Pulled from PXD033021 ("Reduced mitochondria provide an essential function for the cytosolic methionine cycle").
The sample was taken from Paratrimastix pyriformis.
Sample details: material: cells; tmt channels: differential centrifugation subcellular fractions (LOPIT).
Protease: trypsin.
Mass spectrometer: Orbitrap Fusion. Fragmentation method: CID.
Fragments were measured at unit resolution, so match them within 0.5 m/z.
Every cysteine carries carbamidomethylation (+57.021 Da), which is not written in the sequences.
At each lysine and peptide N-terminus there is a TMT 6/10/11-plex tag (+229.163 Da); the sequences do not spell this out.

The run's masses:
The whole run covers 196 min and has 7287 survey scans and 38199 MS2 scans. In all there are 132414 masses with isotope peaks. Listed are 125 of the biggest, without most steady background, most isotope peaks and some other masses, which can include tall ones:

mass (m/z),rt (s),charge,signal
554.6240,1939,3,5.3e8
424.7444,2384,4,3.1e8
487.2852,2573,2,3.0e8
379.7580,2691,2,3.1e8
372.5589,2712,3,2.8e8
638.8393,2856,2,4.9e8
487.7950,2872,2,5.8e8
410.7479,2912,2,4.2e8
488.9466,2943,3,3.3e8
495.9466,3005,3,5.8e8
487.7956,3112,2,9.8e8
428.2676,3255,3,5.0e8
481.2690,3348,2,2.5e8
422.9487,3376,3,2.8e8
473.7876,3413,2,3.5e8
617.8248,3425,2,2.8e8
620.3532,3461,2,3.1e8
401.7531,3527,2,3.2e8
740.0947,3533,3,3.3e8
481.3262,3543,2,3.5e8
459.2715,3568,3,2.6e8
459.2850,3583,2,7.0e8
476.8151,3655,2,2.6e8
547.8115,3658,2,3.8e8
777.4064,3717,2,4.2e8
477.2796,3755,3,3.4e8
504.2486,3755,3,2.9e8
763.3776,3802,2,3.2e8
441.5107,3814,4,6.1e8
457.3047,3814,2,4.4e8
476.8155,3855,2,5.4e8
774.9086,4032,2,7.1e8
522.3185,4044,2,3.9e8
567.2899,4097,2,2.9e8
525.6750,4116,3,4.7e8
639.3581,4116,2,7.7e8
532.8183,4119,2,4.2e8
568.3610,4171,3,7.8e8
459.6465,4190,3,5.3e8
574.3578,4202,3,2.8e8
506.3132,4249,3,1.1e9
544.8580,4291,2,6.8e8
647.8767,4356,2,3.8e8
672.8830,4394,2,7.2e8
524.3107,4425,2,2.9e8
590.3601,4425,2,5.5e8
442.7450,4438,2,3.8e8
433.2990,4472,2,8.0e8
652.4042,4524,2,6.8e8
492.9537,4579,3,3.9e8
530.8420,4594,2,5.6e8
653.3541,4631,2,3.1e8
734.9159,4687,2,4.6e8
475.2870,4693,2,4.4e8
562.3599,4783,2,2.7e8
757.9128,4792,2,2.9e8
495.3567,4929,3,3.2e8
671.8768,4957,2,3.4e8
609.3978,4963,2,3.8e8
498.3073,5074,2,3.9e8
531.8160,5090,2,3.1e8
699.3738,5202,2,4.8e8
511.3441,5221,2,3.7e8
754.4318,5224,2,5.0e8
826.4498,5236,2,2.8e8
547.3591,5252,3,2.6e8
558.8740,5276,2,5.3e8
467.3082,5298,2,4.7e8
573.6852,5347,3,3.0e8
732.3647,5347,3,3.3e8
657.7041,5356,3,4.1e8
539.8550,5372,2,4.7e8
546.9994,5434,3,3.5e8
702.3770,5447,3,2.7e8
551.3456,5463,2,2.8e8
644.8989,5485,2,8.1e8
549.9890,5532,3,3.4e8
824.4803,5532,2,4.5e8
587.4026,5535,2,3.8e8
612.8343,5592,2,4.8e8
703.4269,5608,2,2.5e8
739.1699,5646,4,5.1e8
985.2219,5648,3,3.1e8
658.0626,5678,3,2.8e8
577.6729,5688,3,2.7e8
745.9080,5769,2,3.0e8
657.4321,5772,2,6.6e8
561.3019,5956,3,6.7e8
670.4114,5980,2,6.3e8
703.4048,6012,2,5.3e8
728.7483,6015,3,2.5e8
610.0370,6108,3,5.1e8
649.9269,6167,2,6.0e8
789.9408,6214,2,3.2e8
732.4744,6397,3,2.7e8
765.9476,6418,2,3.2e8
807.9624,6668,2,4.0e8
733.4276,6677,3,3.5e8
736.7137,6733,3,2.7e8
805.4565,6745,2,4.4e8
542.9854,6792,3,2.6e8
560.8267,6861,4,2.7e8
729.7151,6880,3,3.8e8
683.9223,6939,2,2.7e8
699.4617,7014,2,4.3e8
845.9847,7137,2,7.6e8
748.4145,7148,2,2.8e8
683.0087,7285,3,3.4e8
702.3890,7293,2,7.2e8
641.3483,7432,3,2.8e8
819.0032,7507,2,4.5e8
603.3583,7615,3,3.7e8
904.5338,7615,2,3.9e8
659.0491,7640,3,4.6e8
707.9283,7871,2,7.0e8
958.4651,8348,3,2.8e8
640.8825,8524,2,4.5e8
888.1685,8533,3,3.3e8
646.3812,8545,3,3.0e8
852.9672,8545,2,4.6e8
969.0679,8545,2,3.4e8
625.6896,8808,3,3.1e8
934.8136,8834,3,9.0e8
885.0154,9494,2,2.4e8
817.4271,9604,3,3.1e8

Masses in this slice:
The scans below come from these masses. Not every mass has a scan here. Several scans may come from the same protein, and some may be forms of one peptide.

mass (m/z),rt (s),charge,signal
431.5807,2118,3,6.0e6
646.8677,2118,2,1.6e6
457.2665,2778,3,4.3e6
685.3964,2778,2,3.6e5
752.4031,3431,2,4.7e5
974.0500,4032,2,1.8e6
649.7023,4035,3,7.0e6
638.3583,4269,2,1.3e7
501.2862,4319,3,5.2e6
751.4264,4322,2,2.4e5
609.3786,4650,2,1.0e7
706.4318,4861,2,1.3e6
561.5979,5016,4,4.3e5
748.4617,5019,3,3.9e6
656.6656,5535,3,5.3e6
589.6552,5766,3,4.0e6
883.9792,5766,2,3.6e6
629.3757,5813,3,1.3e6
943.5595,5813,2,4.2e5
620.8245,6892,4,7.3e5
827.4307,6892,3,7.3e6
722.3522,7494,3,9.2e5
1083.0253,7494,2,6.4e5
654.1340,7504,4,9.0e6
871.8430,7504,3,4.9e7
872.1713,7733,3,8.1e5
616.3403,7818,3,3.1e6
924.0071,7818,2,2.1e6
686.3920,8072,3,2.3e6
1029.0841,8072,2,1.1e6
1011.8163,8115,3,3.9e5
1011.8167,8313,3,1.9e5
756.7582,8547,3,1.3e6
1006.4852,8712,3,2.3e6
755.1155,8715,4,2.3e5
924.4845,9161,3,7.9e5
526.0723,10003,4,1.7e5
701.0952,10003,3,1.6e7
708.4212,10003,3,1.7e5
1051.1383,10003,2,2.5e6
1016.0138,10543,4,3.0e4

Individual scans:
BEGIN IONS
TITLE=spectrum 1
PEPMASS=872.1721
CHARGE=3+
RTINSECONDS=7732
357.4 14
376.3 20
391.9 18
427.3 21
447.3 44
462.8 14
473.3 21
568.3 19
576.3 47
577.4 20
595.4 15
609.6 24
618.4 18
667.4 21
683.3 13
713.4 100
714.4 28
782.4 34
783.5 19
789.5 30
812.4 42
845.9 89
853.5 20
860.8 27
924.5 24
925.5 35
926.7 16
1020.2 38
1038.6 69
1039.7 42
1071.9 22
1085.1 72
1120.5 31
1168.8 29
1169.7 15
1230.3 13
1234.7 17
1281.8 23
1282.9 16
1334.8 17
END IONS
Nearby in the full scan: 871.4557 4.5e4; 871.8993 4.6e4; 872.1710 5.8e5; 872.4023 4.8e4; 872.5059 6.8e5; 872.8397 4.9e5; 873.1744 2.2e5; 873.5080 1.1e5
Possible sequences:
- ENPIVAANPVVINELVHQ[Deamidated]AK - 99%
From: phosphoglycerate mutase (2,3-diphosphoglycerate-independent) (iPGM, A0SNX3)
Assignments:
376.3  y1
447.3  y2
576.3  y3
713.4  y4
357.4  y4++
812.4  y5
925.5  y6
1168.8  y8
1281.8  y9
1071.9  y18++
473.3  b2
683.3  b4
782.4  b5
391.9  b5++
853.5  b6
427.3  b6++
924.5  b7
462.8  b7++
1038.6  b8
568.3  b9++
1234.7  b10
667.4  b11++
1020.2  b17++
1085.1  b18++
1120.5  b19++
845.9  y13++ or b14++
577.4  y3 13C
714.4  y4 13C
783.5  b5 13C
926.7  y6 13C
1039.7  b8 13C
1169.7  y8 13C
1282.9  y9 13C

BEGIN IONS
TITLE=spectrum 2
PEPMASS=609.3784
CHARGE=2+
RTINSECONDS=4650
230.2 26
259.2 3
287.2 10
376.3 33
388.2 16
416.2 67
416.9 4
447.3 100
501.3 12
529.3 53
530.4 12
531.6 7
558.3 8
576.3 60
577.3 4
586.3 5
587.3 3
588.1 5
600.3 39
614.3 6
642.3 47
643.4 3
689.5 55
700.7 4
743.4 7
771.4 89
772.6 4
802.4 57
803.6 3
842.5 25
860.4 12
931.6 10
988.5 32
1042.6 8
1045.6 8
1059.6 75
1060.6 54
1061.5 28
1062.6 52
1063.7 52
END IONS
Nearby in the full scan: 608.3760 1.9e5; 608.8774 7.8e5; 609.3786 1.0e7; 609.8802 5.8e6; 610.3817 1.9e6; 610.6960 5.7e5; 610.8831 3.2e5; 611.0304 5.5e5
Possible sequences:
- GELLEAK - 99%
From: RhoGEF domain (PAPYR_6273, A0ABQ8UHZ3)
Assignments:
376.3  y1
447.3  y2
576.3  y3
689.5  y4
802.4  y5
931.6  y6
287.2  b1
416.2  b2
529.3  b3
642.3  b4
771.4  b5
842.5  b6
558.3  y3-H2O
259.2  a1
388.2  a2
501.3  a3
614.3  a4
743.4  a5
600.3  p-H2O++
530.4  b3 13C
577.3  y3 13C
643.4  b4 13C

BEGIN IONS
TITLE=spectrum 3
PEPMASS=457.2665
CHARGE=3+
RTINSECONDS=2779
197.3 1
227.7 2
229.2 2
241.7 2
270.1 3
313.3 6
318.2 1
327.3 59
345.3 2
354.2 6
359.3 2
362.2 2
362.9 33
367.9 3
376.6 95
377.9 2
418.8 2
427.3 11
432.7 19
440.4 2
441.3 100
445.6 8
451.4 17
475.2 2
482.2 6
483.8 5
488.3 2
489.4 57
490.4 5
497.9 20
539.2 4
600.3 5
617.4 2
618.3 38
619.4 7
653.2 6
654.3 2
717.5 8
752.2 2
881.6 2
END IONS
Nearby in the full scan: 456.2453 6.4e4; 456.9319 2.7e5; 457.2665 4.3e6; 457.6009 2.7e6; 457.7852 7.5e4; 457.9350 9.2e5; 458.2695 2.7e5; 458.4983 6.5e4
Possible sequences:
- DHGNVEIK - 99%
From: phosphoglycerate mutase (2,3-diphosphoglycerate-independent) (iPGM, A0SNX3)
Assignments:
489.4  y2
618.3  y3
717.5  y4
482.2  b2
539.2  b3
270.1  b3++
653.2  b4
327.3  b4++
752.2  b5
376.6  b5++
881.6  b6
441.3  b6++
497.9  b7++
600.3  y3-H2O
367.9  b5-H2O++
451.4  p-H2O+++
490.4  y2 13C
619.4  y3 13C
654.3  b4 13C

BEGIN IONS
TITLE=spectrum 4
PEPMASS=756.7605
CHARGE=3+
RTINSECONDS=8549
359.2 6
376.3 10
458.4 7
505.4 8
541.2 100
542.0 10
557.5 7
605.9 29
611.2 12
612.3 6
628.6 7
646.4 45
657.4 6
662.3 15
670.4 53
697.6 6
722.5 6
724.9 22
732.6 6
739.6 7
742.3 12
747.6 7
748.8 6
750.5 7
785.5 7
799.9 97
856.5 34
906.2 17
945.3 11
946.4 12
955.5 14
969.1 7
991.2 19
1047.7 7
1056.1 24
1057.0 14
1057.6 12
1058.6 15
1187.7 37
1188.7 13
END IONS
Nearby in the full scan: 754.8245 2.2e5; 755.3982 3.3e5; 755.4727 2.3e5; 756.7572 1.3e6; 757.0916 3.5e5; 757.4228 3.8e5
Possible sequences:
- ELRPQLDELCDIVLGIR - 99%
From: Cilia- and flagella-associated protein 206 (PAPYR_5537, A0ABQ8UH55)
Assignments:
458.4  y4
557.5  y5
670.4  y6
785.5  y7
945.3  y8
1058.6  y9
1187.7  y10
955.5  y16++
359.2  b1
541.2  b7++
605.9  b8++
662.3  b9++
742.3  b10++
799.9  b11++
856.5  b12++
906.2  b13++
991.2  b15++
1047.7  b16++
946.4  y16-H2O++
611.2  b3-NH3
612.3  b3-NH3 13C
1188.7  y10 13C

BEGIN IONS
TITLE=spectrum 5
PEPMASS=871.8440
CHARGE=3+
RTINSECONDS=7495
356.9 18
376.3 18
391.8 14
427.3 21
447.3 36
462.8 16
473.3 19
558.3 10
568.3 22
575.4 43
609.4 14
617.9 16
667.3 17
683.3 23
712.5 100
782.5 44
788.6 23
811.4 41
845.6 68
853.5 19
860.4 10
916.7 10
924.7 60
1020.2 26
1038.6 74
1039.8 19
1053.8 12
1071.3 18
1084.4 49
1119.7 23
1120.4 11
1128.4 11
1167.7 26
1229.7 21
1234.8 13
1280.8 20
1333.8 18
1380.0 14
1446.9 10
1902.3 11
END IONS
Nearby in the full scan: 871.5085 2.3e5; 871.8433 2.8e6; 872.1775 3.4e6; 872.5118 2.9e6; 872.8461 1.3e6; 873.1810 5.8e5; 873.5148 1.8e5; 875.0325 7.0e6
Against scan 1, the neutral mass is about 0.98 Da lighter. Recurring here: scan 1's b6, b6++, b8, b10, b11++, b17++, y1 and y2.
Possible sequences:
- ENPIVAANPVVINELVHQAK - 99%
From: phosphoglycerate mutase (2,3-diphosphoglycerate-independent) (iPGM, A0SNX3)
Assignments:
376.3  y1
447.3  y2
575.4  y3
712.5  y4
356.9  y4++
811.4  y5
924.7  y6
1053.8  y7
1167.7  y8
1280.8  y9
1380.0  y10
788.6  y12++
916.7  y15++
1071.3  y18++
1128.4  y19++
473.3  b2
782.5  b5
391.8  b5++
853.5  b6
427.3  b6++
1038.6  b8
1234.8  b10
617.9  b10++
1333.8  b11
667.3  b11++
1446.9  b12
1902.3  b16
1020.2  b17++
1084.4  b18++
462.8  y6++ or b7++
558.3  y3-NH3 or y13-H2O+++
845.6  y13++ or b14++
1039.8  b8 13C

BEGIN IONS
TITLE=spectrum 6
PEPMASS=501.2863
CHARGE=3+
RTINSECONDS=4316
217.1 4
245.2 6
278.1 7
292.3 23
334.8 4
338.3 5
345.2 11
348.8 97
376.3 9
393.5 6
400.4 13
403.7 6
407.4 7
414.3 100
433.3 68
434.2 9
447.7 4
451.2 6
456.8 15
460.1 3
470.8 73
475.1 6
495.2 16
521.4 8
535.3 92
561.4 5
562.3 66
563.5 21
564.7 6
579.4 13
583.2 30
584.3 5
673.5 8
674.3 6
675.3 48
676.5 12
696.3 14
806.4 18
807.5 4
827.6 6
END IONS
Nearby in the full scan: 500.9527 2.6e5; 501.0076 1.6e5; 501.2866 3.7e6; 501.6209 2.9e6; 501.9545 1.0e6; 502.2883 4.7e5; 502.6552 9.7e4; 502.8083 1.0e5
Possible sequences:
- DTHLMLEGK - 99%
From: RhoGEF domain (PAPYR_6273, A0ABQ8UHZ3)
Assignments:
376.3  y1
433.3  y2
217.1  y2++
562.3  y3
675.3  y4
338.3  y4++
806.4  y5
403.7  y5++
579.4  y8++
345.2  b1
583.2  b3
292.3  b3++
696.3  b4
348.8  b4++
827.6  b5
414.3  b5++
470.8  b6++
535.3  b7++
495.2  p-H2O+++
434.2  y2 13C
584.3  b3 13C
676.5  y4 13C
807.5  y5 13C

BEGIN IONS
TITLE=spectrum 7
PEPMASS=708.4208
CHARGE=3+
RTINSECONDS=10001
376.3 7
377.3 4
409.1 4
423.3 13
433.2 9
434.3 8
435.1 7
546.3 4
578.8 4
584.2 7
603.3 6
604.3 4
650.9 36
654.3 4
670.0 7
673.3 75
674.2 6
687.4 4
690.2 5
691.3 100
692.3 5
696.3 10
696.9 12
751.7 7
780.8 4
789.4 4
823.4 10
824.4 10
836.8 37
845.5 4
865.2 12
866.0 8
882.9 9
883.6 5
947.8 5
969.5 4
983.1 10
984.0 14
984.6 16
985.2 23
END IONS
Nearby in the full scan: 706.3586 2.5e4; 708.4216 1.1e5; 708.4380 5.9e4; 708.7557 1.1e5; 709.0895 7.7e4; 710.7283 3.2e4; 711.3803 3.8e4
Possible sequences:
- EGPVVLLILDGYGIGK with a sodium ion in place of a proton (+21.982 Da); the site is not settled - 40%
- something unlisted - 60%
From: phosphoglycerate mutase (2,3-diphosphoglycerate-independent) (iPGM, A0SNX3), if the peptide is right
Assignments:
376.3  y1
433.2  y2
546.3  y3
603.3  y4
823.4  y6
882.9  y15++
824.4  b6
650.9  b10++
789.4  b13++
836.8  b14-H2O++

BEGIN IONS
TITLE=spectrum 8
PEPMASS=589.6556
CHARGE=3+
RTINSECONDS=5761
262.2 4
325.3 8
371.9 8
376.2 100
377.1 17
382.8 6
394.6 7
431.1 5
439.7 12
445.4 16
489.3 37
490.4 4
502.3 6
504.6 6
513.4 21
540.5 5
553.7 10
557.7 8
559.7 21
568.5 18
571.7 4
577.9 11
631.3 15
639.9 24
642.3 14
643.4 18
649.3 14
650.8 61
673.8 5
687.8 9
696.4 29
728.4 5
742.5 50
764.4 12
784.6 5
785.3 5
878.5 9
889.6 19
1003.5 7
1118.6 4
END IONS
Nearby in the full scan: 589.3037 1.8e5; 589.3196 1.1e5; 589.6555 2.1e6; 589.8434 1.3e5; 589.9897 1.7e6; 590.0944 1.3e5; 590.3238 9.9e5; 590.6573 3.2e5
Possible sequences:
- EVGQVFNDCIK - 99%
From: RhoGEF domain (PAPYR_6273, A0ABQ8UHZ3)
Assignments:
376.2  y1
489.3  y2
649.3  y3
325.3  y3++
764.4  y4
382.8  y4++
878.5  y5
439.7  y5++
513.4  y6++
643.4  b4
742.5  b5
371.9  b5++
889.6  b6
445.4  b6++
1003.5  b7
502.3  b7++
1118.6  b8
559.7  b8++
639.9  b9++
687.8  b10-H2O++ or b10-NH3++
377.1  y1 13C
490.4  y2 13C

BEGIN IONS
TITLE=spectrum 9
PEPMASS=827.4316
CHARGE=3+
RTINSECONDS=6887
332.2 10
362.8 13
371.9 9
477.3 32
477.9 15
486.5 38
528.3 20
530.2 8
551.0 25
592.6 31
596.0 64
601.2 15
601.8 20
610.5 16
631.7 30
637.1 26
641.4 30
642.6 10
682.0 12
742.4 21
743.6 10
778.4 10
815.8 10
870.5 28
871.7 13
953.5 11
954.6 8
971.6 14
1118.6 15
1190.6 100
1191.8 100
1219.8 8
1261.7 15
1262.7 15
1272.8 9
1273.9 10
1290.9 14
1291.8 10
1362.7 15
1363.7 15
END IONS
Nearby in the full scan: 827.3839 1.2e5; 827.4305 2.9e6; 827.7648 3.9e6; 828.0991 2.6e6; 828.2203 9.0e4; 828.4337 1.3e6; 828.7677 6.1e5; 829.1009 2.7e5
Possible sequences:
- AVQITQTFTAPDAEFTHFAR - 99%
From: phosphoglycerate mutase (2,3-diphosphoglycerate-independent) (iPGM, A0SNX3)
Assignments:
530.2  y4
778.4  y6
1190.6  y10
596.0  y10++
1261.7  y11
631.7  y11++
1362.7  y12
682.0  y12++
528.3  b3
641.4  b4
742.4  b5
371.9  b5++
870.5  b6
971.6  b7
486.5  b7++
1118.6  b8
1219.8  b9
610.5  b9++
1290.9  b10
953.5  b7-H2O
1272.8  b10-H2O
637.1  b10-H2O++
642.6  b4 13C
743.6  b5 13C
871.7  b6 13C
1291.8  b10 13C
1363.7  y12 13C

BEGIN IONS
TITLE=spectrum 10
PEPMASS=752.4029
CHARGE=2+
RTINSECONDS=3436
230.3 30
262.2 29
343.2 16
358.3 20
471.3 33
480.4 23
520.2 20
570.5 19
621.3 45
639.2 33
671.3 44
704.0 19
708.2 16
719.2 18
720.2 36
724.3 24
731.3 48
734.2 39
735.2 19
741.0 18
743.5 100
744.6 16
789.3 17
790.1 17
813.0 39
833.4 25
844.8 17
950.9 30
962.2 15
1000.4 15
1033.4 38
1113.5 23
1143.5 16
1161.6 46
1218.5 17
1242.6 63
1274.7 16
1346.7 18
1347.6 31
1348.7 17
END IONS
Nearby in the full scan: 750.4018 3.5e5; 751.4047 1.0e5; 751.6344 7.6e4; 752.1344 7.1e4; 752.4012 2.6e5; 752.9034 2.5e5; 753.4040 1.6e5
Possible sequences:
- LQAENSQLESR - 99%
From: Protein kinase domain-containing protein (PAPYR_1311, A0ABQ8USM6)
Assignments:
262.2  y2
833.4  y7
1033.4  y9
1161.6  y10
343.2  b1
471.3  b2
671.3  b4
1000.4  b7
1113.5  b8
1242.6  b9
1143.5  y10-H2O
743.5  p-H2O++

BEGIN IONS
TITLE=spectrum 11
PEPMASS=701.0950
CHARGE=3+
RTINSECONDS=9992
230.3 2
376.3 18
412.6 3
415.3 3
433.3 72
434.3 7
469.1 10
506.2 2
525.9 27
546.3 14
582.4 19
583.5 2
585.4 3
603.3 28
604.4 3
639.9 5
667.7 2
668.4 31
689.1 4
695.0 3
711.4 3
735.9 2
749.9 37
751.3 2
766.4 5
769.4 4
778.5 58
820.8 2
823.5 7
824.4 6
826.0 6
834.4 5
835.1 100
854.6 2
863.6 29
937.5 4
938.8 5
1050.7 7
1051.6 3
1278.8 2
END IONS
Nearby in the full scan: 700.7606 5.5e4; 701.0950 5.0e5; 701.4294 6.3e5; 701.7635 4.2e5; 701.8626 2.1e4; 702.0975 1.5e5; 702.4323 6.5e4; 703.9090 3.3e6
Possible sequences:
- EGPVVLLILDGYGIGK - 99%
From: phosphoglycerate mutase (2,3-diphosphoglycerate-independent) (iPGM, A0SNX3)
Assignments:
376.3  y1
433.3  y2
546.3  y3
603.3  y4
766.4  y5
823.5  y6
711.4  b5
937.5  b7
1050.7  b8
525.9  b8++
582.4  b9++
1278.8  b10
668.4  b11++
749.9  b12++
778.5  b13++
835.1  b14++
863.6  b15++
415.3  y2-H2O
585.4  y4-H2O
769.4  b13-H2O++
826.0  b14-H2O++
434.3  y2 13C
604.4  y4 13C

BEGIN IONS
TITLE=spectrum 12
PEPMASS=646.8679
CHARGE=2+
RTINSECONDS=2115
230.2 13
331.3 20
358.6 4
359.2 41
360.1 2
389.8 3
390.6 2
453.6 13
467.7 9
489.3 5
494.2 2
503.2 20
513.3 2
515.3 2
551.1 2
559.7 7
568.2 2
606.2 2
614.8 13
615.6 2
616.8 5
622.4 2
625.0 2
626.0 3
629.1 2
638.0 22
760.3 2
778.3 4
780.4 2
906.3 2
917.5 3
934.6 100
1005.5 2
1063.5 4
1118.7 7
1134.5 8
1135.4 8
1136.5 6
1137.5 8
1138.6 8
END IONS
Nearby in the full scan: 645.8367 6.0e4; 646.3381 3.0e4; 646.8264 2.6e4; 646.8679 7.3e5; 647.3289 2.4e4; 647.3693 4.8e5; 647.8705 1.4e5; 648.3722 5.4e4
Possible sequences:
- EPGHQQVLR - 99%
From: RhoGEF domain (PAPYR_6273, A0ABQ8UHZ3)
Assignments:
515.3  y4
780.4  y6
934.6  y8
467.7  y8++
359.2  b1
513.3  b3
778.3  b5
389.8  b5++
453.6  b6++
1005.5  b7
503.2  b7++
1118.7  b8
917.5  y8-NH3
331.3  a1
638.0  p-H2O++
360.1  b1 13C

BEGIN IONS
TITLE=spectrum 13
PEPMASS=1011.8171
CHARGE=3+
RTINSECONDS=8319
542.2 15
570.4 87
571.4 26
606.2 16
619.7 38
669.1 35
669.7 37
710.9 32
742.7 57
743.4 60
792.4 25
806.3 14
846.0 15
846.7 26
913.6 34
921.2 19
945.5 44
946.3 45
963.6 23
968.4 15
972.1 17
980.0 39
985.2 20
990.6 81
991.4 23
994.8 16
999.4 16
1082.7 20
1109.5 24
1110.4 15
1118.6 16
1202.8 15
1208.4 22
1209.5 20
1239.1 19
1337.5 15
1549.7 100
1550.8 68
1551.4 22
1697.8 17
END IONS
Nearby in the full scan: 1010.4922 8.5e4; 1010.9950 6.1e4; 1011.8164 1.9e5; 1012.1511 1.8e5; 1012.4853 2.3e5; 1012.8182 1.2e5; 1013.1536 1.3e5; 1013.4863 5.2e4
Possible sequences:
- GWELMVHGVVM[Oxidation]PEDVTSEYSGYFR - 99%
From: phosphoglycerate mutase (2,3-diphosphoglycerate-independent) (iPGM, A0SNX3)
Assignments:
542.2  y4
792.4  y6
921.2  y7
1109.5  y9
1208.4  y10
1549.7  y13
945.5  b6
1082.7  b7
570.4  b8++
619.7  b9++
669.7  b10++
743.4  b11++
913.6  b14++
1110.4  y9 13C
1209.5  y10 13C
1550.8  y13 13C

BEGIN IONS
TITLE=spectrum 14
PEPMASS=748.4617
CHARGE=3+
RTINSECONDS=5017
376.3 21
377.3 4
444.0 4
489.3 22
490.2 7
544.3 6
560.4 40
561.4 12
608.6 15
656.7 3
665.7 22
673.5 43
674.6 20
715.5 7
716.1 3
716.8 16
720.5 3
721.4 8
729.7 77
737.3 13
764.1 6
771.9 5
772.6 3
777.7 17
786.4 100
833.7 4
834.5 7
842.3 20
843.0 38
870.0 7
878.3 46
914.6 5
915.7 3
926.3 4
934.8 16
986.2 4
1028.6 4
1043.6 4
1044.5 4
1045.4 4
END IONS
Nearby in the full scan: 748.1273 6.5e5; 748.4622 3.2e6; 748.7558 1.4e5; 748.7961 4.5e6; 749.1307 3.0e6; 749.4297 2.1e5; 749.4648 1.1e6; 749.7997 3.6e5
Possible sequences:
- KVAESNQNQLLAIK - 99%
From: RhoGEF domain (PAPYR_6273, A0ABQ8UHZ3)
Assignments:
376.3  y1
489.3  y2
560.4  y3
673.5  y4
914.6  y6
1028.6  y7
444.0  b4++
544.3  b6++
608.6  b7++
665.7  b8++
729.7  b9++
842.3  b11++
878.3  b12++
934.8  b13++
720.5  b9-H2O++
786.4  y5 or b10++
377.3  y1 13C
490.2  y2 13C
561.4  y3 13C
674.6  y4 13C
915.7  y6 13C

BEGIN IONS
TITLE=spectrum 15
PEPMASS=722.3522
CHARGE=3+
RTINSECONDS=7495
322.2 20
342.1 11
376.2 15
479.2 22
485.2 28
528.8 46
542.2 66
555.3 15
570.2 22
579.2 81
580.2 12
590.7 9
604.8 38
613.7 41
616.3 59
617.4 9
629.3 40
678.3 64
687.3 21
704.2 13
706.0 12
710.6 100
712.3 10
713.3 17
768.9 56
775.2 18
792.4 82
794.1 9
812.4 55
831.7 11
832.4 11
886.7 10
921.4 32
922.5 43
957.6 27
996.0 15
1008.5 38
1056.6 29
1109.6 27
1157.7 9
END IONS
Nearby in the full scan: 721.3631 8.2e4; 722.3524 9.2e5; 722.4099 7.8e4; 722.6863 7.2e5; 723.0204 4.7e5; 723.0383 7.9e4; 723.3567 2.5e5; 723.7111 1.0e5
Relative to scan 13, this peptide measures about 868.39 Da lighter. Shared peaks include scan 13's y4, y6, y7 and y9.
Possible sequences:
- GVVMPEDVTSEYSGYFR - 99%
From: phosphoglycerate mutase (2,3-diphosphoglycerate-independent) (iPGM, A0SNX3)
Assignments:
322.2  y2
542.2  y4
629.3  y5
792.4  y6
921.4  y7
1008.5  y8
1109.6  y9
555.3  y9++
604.8  y10++
616.3  b4
713.3  b5
957.6  b7
1056.6  b8
528.8  b8++
1157.7  b9
579.2  b9++
687.3  b11++
768.9  b12++
812.4  b13++
922.5  b15++
996.0  b16++
678.3  b11-H2O++
485.2  y3 or b3
775.2  y13++ or y6-NH3
617.4  b4 13C

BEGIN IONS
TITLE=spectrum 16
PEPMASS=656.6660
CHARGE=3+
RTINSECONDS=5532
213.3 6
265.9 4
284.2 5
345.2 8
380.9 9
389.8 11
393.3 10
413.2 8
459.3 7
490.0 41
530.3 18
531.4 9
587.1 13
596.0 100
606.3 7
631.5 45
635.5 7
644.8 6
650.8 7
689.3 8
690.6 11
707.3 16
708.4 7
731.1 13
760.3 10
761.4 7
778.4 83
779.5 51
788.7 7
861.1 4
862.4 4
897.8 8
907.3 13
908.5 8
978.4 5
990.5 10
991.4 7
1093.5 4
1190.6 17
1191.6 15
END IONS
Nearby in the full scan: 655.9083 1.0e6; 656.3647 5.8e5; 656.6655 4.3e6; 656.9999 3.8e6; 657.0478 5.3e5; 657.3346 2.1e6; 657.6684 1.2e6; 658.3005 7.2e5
Compared with scan 9, the neutral mass is about 512.30 Da lighter. The peaks in common include that scan's y4. Moved by the same mass: scan 9's b7 to 459.3 (b2 here), b8 to 606.3 (b3 here), b9 to 707.3 (b4 here).
Possible sequences:
- QTFTAPDAEFTHFAR - 99%
From: phosphoglycerate mutase (2,3-diphosphoglycerate-independent) (iPGM, A0SNX3)
Assignments:
393.3  y3
530.3  y4
265.9  y4++
907.3  y7
978.4  y8
490.0  y8++
1093.5  y9
459.3  b2
606.3  b3
707.3  b4
990.5  b7
788.7  b12++
897.8  b14++
689.3  b4-H2O
389.8  y6++ or b5++
587.1  b9-H2O++ or y10-H2O++
596.0  y10++ or b9++
631.5  y11++ or y5
760.3  y6-H2O or b5-H2O
778.4  y6 or b5
1190.6  y10 or b9
650.8  p-H2O+++
708.4  b4 13C
908.5  y7 13C
991.4  b7 13C

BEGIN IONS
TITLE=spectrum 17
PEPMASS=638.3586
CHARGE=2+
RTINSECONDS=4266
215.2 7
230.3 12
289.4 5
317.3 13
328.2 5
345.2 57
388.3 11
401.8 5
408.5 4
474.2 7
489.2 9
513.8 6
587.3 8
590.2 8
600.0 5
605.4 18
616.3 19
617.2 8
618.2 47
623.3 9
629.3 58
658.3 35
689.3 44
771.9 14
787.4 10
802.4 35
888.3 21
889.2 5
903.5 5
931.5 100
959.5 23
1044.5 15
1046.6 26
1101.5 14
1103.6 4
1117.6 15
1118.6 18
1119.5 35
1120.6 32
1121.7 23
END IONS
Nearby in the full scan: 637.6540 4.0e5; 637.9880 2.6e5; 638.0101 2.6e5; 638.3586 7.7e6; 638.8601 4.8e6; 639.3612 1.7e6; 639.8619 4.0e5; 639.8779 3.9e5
Possible sequences:
- SATEAIELGR - 99%
From: phosphoglycerate mutase (2,3-diphosphoglycerate-independent) (iPGM, A0SNX3)
Assignments:
345.2  y3
474.2  y4
587.3  y5
658.3  y6
787.4  y7
888.3  y8
959.5  y9
317.3  b1
388.3  b2
489.2  b3
618.2  b4
689.3  b5
802.4  b6
931.5  b7
1044.5  b8
1101.5  b9
215.2  y2-NH3
328.2  y3-NH3
590.2  a4
903.5  a7
629.3  p-H2O++
889.2  y8 13C

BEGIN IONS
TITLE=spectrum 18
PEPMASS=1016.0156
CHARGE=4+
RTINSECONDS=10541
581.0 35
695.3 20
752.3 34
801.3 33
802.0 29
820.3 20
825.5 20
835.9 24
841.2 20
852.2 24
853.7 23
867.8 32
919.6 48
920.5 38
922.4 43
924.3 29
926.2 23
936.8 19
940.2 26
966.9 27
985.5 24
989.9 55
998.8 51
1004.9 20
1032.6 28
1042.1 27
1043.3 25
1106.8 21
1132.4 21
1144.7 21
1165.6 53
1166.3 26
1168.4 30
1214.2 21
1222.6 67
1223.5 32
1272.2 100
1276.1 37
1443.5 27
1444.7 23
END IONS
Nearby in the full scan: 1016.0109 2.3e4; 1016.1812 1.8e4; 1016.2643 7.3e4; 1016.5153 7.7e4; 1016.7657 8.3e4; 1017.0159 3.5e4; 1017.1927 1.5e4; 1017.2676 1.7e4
Possible sequences: not identified

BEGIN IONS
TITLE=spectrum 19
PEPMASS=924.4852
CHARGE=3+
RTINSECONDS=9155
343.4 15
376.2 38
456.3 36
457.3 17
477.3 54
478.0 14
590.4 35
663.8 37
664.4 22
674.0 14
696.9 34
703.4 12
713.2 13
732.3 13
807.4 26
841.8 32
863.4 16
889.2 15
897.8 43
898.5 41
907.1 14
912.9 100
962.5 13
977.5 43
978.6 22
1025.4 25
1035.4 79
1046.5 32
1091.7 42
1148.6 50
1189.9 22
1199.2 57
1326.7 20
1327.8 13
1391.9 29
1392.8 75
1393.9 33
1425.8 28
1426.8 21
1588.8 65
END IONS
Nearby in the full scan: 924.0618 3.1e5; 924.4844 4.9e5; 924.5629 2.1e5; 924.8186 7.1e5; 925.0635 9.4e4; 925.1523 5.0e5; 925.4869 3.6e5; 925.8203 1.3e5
Possible sequences:
- ELMETESNYVQQLNCLLTK - 99%
From: RhoGEF domain (PAPYR_6273, A0ABQ8UHZ3)
Assignments:
376.2  y1
477.3  y2
590.4  y3
703.4  y4
863.4  y5
977.5  y6
674.0  y9++
732.3  b4
962.5  b6
1326.7  b9
663.8  b9++
1425.8  b10
713.2  b10++
841.8  b12++
897.8  b13++
1035.4  b15++
1091.7  b16++
889.2  b13-H2O++
978.6  y6 13C
1327.8  b9 13C
1426.8  b10 13C

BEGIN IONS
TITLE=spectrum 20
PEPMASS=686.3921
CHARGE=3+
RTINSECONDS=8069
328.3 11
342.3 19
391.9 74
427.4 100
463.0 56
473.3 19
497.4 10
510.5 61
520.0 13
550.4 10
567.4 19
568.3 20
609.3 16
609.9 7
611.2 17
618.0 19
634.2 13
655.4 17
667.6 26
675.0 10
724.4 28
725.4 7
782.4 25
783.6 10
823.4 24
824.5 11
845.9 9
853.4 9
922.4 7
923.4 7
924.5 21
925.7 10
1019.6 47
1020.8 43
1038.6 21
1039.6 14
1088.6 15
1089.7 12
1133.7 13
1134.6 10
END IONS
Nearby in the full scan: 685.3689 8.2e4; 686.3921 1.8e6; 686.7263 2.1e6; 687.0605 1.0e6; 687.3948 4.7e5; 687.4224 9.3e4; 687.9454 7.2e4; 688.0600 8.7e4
Relative to scan 5, this peptide measures about 556.36 Da lighter. Recurring here: scan 5's b2, b5, b5++, b6, b6++, b8, b10++ and b11++. Shifted by that mass, divided by the ion's charge: that scan's y7 to 497.4 (y4 here), y8 to 611.2 (y5 here), y9 to 724.4 (y6 here), y10 to 823.4 (y7 here), y12++ to 510.5 (y9++ here).
Possible sequences:
- ENPIVAANPVVINELVH - 99%
From: phosphoglycerate mutase (2,3-diphosphoglycerate-independent) (iPGM, A0SNX3)
Assignments:
497.4  y4
611.2  y5
724.4  y6
823.4  y7
922.4  y8
1019.6  y9
510.5  y9++
1133.7  y10
567.4  y10++
473.3  b2
782.4  b5
391.9  b5++
853.4  b6
427.4  b6++
924.5  b7
463.0  b7++
1038.6  b8
520.0  b8++
568.3  b9++
618.0  b10++
667.6  b11++
845.9  b14++
655.4  a4
725.4  y6 13C
783.6  b5 13C
824.5  y7 13C
925.7  b7 13C
1039.6  b8 13C
1134.6  y10 13C

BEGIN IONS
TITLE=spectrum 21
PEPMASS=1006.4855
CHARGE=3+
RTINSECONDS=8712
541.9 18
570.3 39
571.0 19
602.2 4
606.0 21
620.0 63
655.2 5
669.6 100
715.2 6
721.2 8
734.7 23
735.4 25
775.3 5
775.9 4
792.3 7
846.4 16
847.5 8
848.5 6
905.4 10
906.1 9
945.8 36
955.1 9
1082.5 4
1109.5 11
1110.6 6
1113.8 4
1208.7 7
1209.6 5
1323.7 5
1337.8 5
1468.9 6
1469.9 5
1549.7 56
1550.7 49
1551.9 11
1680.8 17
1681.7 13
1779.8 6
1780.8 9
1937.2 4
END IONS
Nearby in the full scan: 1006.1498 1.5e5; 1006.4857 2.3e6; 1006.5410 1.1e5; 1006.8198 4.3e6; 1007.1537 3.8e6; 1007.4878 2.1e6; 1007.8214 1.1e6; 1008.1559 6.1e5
Relative to scan 13, this peptide measures about 15.99 Da lighter. Shared peaks include scan 13's b6, b7, b8++, b9++, b10++, y6, y9 and y13.
Possible sequences:
- GWELMVHGVVMPEDVTSEYSGYFR - 99%
From: phosphoglycerate mutase (2,3-diphosphoglycerate-independent) (iPGM, A0SNX3)
Assignments:
792.3  y6
1109.5  y9
1323.7  y11
1549.7  y13
1680.8  y14
1779.8  y15
602.2  b3
715.2  b4
846.4  b5
945.8  b6
1082.5  b7
541.9  b7++
570.3  b8++
620.0  b9++
1337.8  b10
669.6  b10++
1468.9  b11
734.7  b11++
955.1  b15++
1113.8  b18++
905.4  b14++ or y23-H2O+++
847.5  b5 13C
1110.6  y9 13C
1469.9  b11 13C
1550.7  y13 13C
1681.7  y14 13C

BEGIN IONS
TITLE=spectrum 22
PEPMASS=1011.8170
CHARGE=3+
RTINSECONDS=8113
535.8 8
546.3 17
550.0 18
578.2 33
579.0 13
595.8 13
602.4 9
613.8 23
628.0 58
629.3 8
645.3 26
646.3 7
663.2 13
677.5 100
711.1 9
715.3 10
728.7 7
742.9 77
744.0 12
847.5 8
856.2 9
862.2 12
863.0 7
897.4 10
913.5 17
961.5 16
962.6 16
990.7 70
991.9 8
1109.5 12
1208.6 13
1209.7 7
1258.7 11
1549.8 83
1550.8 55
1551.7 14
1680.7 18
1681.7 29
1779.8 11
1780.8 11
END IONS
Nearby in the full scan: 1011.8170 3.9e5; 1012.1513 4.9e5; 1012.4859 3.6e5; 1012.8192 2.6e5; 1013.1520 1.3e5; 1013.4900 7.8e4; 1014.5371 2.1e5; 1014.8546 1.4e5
The same precursor as scan 13, but 3 min earlier. A modification may sit on another residue here, which would move the fragments between the two sites. Recurring here: that scan's b11++, b14++, y9, y10 and y13.
Possible sequences:
- GWELM[Oxidation]VHGVVMPEDVTSEYSGYFR - 99%
From: phosphoglycerate mutase (2,3-diphosphoglycerate-independent) (iPGM, A0SNX3)
Assignments:
629.3  y5
1109.5  y9
1208.6  y10
1549.8  y13
1680.7  y14
1779.8  y15
602.4  b3
715.3  b4
961.5  b6
550.0  b7++
578.2  b8++
628.0  b9++
677.5  b10++
742.9  b11++
856.2  b13++
913.5  b14++
1209.7  y10 13C
1550.8  y13 13C
1780.8  y15 13C

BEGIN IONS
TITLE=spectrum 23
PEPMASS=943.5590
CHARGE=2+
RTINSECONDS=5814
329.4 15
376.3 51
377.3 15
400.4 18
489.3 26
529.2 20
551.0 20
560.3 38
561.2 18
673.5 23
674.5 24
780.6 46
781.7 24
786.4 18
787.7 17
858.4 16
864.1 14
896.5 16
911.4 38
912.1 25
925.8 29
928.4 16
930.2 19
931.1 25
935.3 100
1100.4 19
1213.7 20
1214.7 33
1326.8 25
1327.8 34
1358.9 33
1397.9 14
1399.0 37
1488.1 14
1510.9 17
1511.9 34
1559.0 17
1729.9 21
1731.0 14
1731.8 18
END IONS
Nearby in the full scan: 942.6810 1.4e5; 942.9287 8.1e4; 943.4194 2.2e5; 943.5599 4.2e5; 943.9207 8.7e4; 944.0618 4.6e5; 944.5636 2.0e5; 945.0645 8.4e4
Relative to scan 14, the neutral mass is about 357.26 Da lighter. Shared peaks include that scan's y1, y2, y3 and y4.
Possible sequences:
- VAESNQNQLLAIK - 99%
From: RhoGEF domain (PAPYR_6273, A0ABQ8UHZ3)
Assignments:
376.3  y1
489.3  y2
560.3  y3
673.5  y4
786.4  y5
329.4  b1
400.4  b2
529.2  b3
858.4  b6
1100.4  b8
1213.7  b9
1326.8  b10
1397.9  b11
1510.9  b12
377.3  y1 13C
561.2  y3 13C

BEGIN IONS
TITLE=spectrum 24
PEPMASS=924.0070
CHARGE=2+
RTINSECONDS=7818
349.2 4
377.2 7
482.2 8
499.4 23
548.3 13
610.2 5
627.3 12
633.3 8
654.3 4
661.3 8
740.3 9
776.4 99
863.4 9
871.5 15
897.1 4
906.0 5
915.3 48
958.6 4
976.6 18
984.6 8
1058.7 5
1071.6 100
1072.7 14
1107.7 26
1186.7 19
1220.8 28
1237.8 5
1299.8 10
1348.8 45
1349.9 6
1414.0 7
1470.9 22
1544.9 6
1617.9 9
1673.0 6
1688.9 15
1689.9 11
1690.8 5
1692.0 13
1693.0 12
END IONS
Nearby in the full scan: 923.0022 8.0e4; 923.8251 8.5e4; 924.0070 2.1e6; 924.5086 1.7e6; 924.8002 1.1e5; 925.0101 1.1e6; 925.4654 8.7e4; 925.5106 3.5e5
Possible sequences:
- FGNLDSLMIQPVQR - 99%
From: RhoGEF domain (PAPYR_6273, A0ABQ8UHZ3)
Assignments:
499.4  y4
627.3  y5
740.3  y6
871.5  y7
984.6  y8
1071.6  y9
1186.7  y10
1299.8  y11
1414.0  y12
1470.9  y13
377.2  b1
548.3  b3
661.3  b4
776.4  b5
863.4  b6
976.6  b7
1107.7  b8
1220.8  b9
1348.8  b10
1544.9  b12
1673.0  b13
482.2  y4-NH3
610.2  y5-NH3
958.6  b7-H2O
349.2  a1
633.3  a4
915.3  p-H2O++
1072.7  y9 13C
1349.9  b10 13C

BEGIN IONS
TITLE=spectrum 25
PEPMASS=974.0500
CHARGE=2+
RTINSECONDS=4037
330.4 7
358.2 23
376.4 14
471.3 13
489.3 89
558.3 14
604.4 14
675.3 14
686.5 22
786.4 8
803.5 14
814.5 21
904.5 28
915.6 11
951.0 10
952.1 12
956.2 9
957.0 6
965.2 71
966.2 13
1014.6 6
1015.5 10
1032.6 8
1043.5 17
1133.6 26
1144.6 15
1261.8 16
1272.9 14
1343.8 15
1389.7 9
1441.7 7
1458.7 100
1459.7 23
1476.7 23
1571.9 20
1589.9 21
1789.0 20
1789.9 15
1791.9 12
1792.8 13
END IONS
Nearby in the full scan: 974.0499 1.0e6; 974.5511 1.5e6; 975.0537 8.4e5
Possible sequences:
- QLSQQTQTQADLK - 99%
From: RhoGEF domain (PAPYR_6273, A0ABQ8UHZ3)
Assignments:
376.4  y1
489.3  y2
604.4  y3
675.3  y4
803.5  y5
904.5  y6
1032.6  y7
1133.6  y8
1261.8  y9
1389.7  y10
1476.7  y11
1589.9  y12
358.2  b1
471.3  b2
558.3  b3
814.5  b5
915.6  b6
1043.5  b7
1144.6  b8
1343.8  b10
1458.7  b11
1014.6  y7-H2O
1015.5  y7-NH3
1441.7  b11-NH3
330.4  a1
686.5  b4 or y10-H2O++
786.4  a5 or y5-NH3
1571.9  b12 or y12-H2O
965.2  p-H2O++

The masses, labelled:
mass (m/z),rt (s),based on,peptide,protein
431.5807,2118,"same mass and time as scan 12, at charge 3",EPGHQQVLR,RhoGEF domain (A0ABQ8UHZ3)
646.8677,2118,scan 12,EPGHQQVLR,RhoGEF domain (A0ABQ8UHZ3)
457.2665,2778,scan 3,DHGNVEIK,iPGM
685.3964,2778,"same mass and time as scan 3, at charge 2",DHGNVEIK,iPGM
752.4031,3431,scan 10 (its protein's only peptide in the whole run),LQAENSQLESR,Protein kinase domain-containing protein (A0ABQ8USM6) (rests on one peptide)
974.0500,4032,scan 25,QLSQQTQTQADLK,RhoGEF domain (A0ABQ8UHZ3)
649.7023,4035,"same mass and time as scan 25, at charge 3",QLSQQTQTQADLK,RhoGEF domain (A0ABQ8UHZ3)
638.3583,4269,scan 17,SATEAIELGR,iPGM
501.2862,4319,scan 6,DTHLMLEGK,RhoGEF domain (A0ABQ8UHZ3)
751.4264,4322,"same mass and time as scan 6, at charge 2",DTHLMLEGK,RhoGEF domain (A0ABQ8UHZ3)
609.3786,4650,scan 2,GELLEAK,RhoGEF domain (A0ABQ8UHZ3)
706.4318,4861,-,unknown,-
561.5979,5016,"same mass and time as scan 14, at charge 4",KVAESNQNQLLAIK,RhoGEF domain (A0ABQ8UHZ3)
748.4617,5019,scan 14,KVAESNQNQLLAIK,RhoGEF domain (A0ABQ8UHZ3)
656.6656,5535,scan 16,QTFTAPDAEFTHFAR,iPGM
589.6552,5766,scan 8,EVGQVFNDCIK,RhoGEF domain (A0ABQ8UHZ3)
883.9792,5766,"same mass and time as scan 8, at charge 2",EVGQVFNDCIK,RhoGEF domain (A0ABQ8UHZ3)
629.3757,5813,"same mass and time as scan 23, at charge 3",VAESNQNQLLAIK,RhoGEF domain (A0ABQ8UHZ3)
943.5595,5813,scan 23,VAESNQNQLLAIK,RhoGEF domain (A0ABQ8UHZ3)
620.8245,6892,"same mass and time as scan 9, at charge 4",AVQITQTFTAPDAEFTHFAR,iPGM
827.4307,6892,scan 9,AVQITQTFTAPDAEFTHFAR,iPGM
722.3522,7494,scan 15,GVVMPEDVTSEYSGYFR,iPGM
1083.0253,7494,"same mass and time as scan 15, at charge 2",GVVMPEDVTSEYSGYFR,iPGM
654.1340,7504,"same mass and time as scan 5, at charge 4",ENPIVAANPVVINELVHQAK,iPGM
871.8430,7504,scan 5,ENPIVAANPVVINELVHQAK,iPGM
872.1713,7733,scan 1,ENPIVAANPVVINELVHQ[Deamidated]AK,iPGM
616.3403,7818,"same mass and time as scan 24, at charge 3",FGNLDSLMIQPVQR,RhoGEF domain (A0ABQ8UHZ3)
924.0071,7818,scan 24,FGNLDSLMIQPVQR,RhoGEF domain (A0ABQ8UHZ3)
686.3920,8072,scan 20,ENPIVAANPVVINELVH,iPGM
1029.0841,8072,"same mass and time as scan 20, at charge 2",ENPIVAANPVVINELVH,iPGM
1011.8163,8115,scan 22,GWELM[Oxidation]VHGVVMPEDVTSEYSGYFR,iPGM
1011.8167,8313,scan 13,GWELMVHGVVM[Oxidation]PEDVTSEYSGYFR,iPGM
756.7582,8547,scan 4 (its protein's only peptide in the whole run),ELRPQLDELCDIVLGIR,Cilia- and flagella-associated protein 206 (A0ABQ8UH55) (rests on one peptide)
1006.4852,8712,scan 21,GWELMVHGVVMPEDVTSEYSGYFR,iPGM
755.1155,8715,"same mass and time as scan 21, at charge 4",GWELMVHGVVMPEDVTSEYSGYFR,iPGM
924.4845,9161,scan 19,ELMETESNYVQQLNCLLTK,RhoGEF domain (A0ABQ8UHZ3)
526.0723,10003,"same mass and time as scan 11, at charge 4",EGPVVLLILDGYGIGK,iPGM
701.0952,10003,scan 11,EGPVVLLILDGYGIGK,iPGM
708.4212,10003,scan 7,EGPVVLLILDGYGIGK with a sodium ion in place of a proton (+21.982 Da) (unlocalised) (only a guess),"iPGM, if the peptide is right"
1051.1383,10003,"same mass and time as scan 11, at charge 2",EGPVVLLILDGYGIGK,iPGM
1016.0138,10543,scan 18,unknown,-

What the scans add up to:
- Scans 1, 3, 5, 9, 11, 13, 15, 16, 17, 20, 21 and 22: 9 peptides of phosphoglycerate mutase (2,3-diphosphoglycerate-independent) (iPGM, A0SNX3). These scans cover residues 17-32, 37-56, 227-260, 303-322 and 486-493 of its 567 residues. Scan 7 may belong here too.
- Scans 2, 6, 8, 12, 14, 19, 23, 24 and 25: 9 peptides of RhoGEF domain (PAPYR_6273, A0ABQ8UHZ3). These scans cover residues 71-84, 176-195, 418-436, 461-469, 529-542, 576-586 and 696-704 of its 758 residues.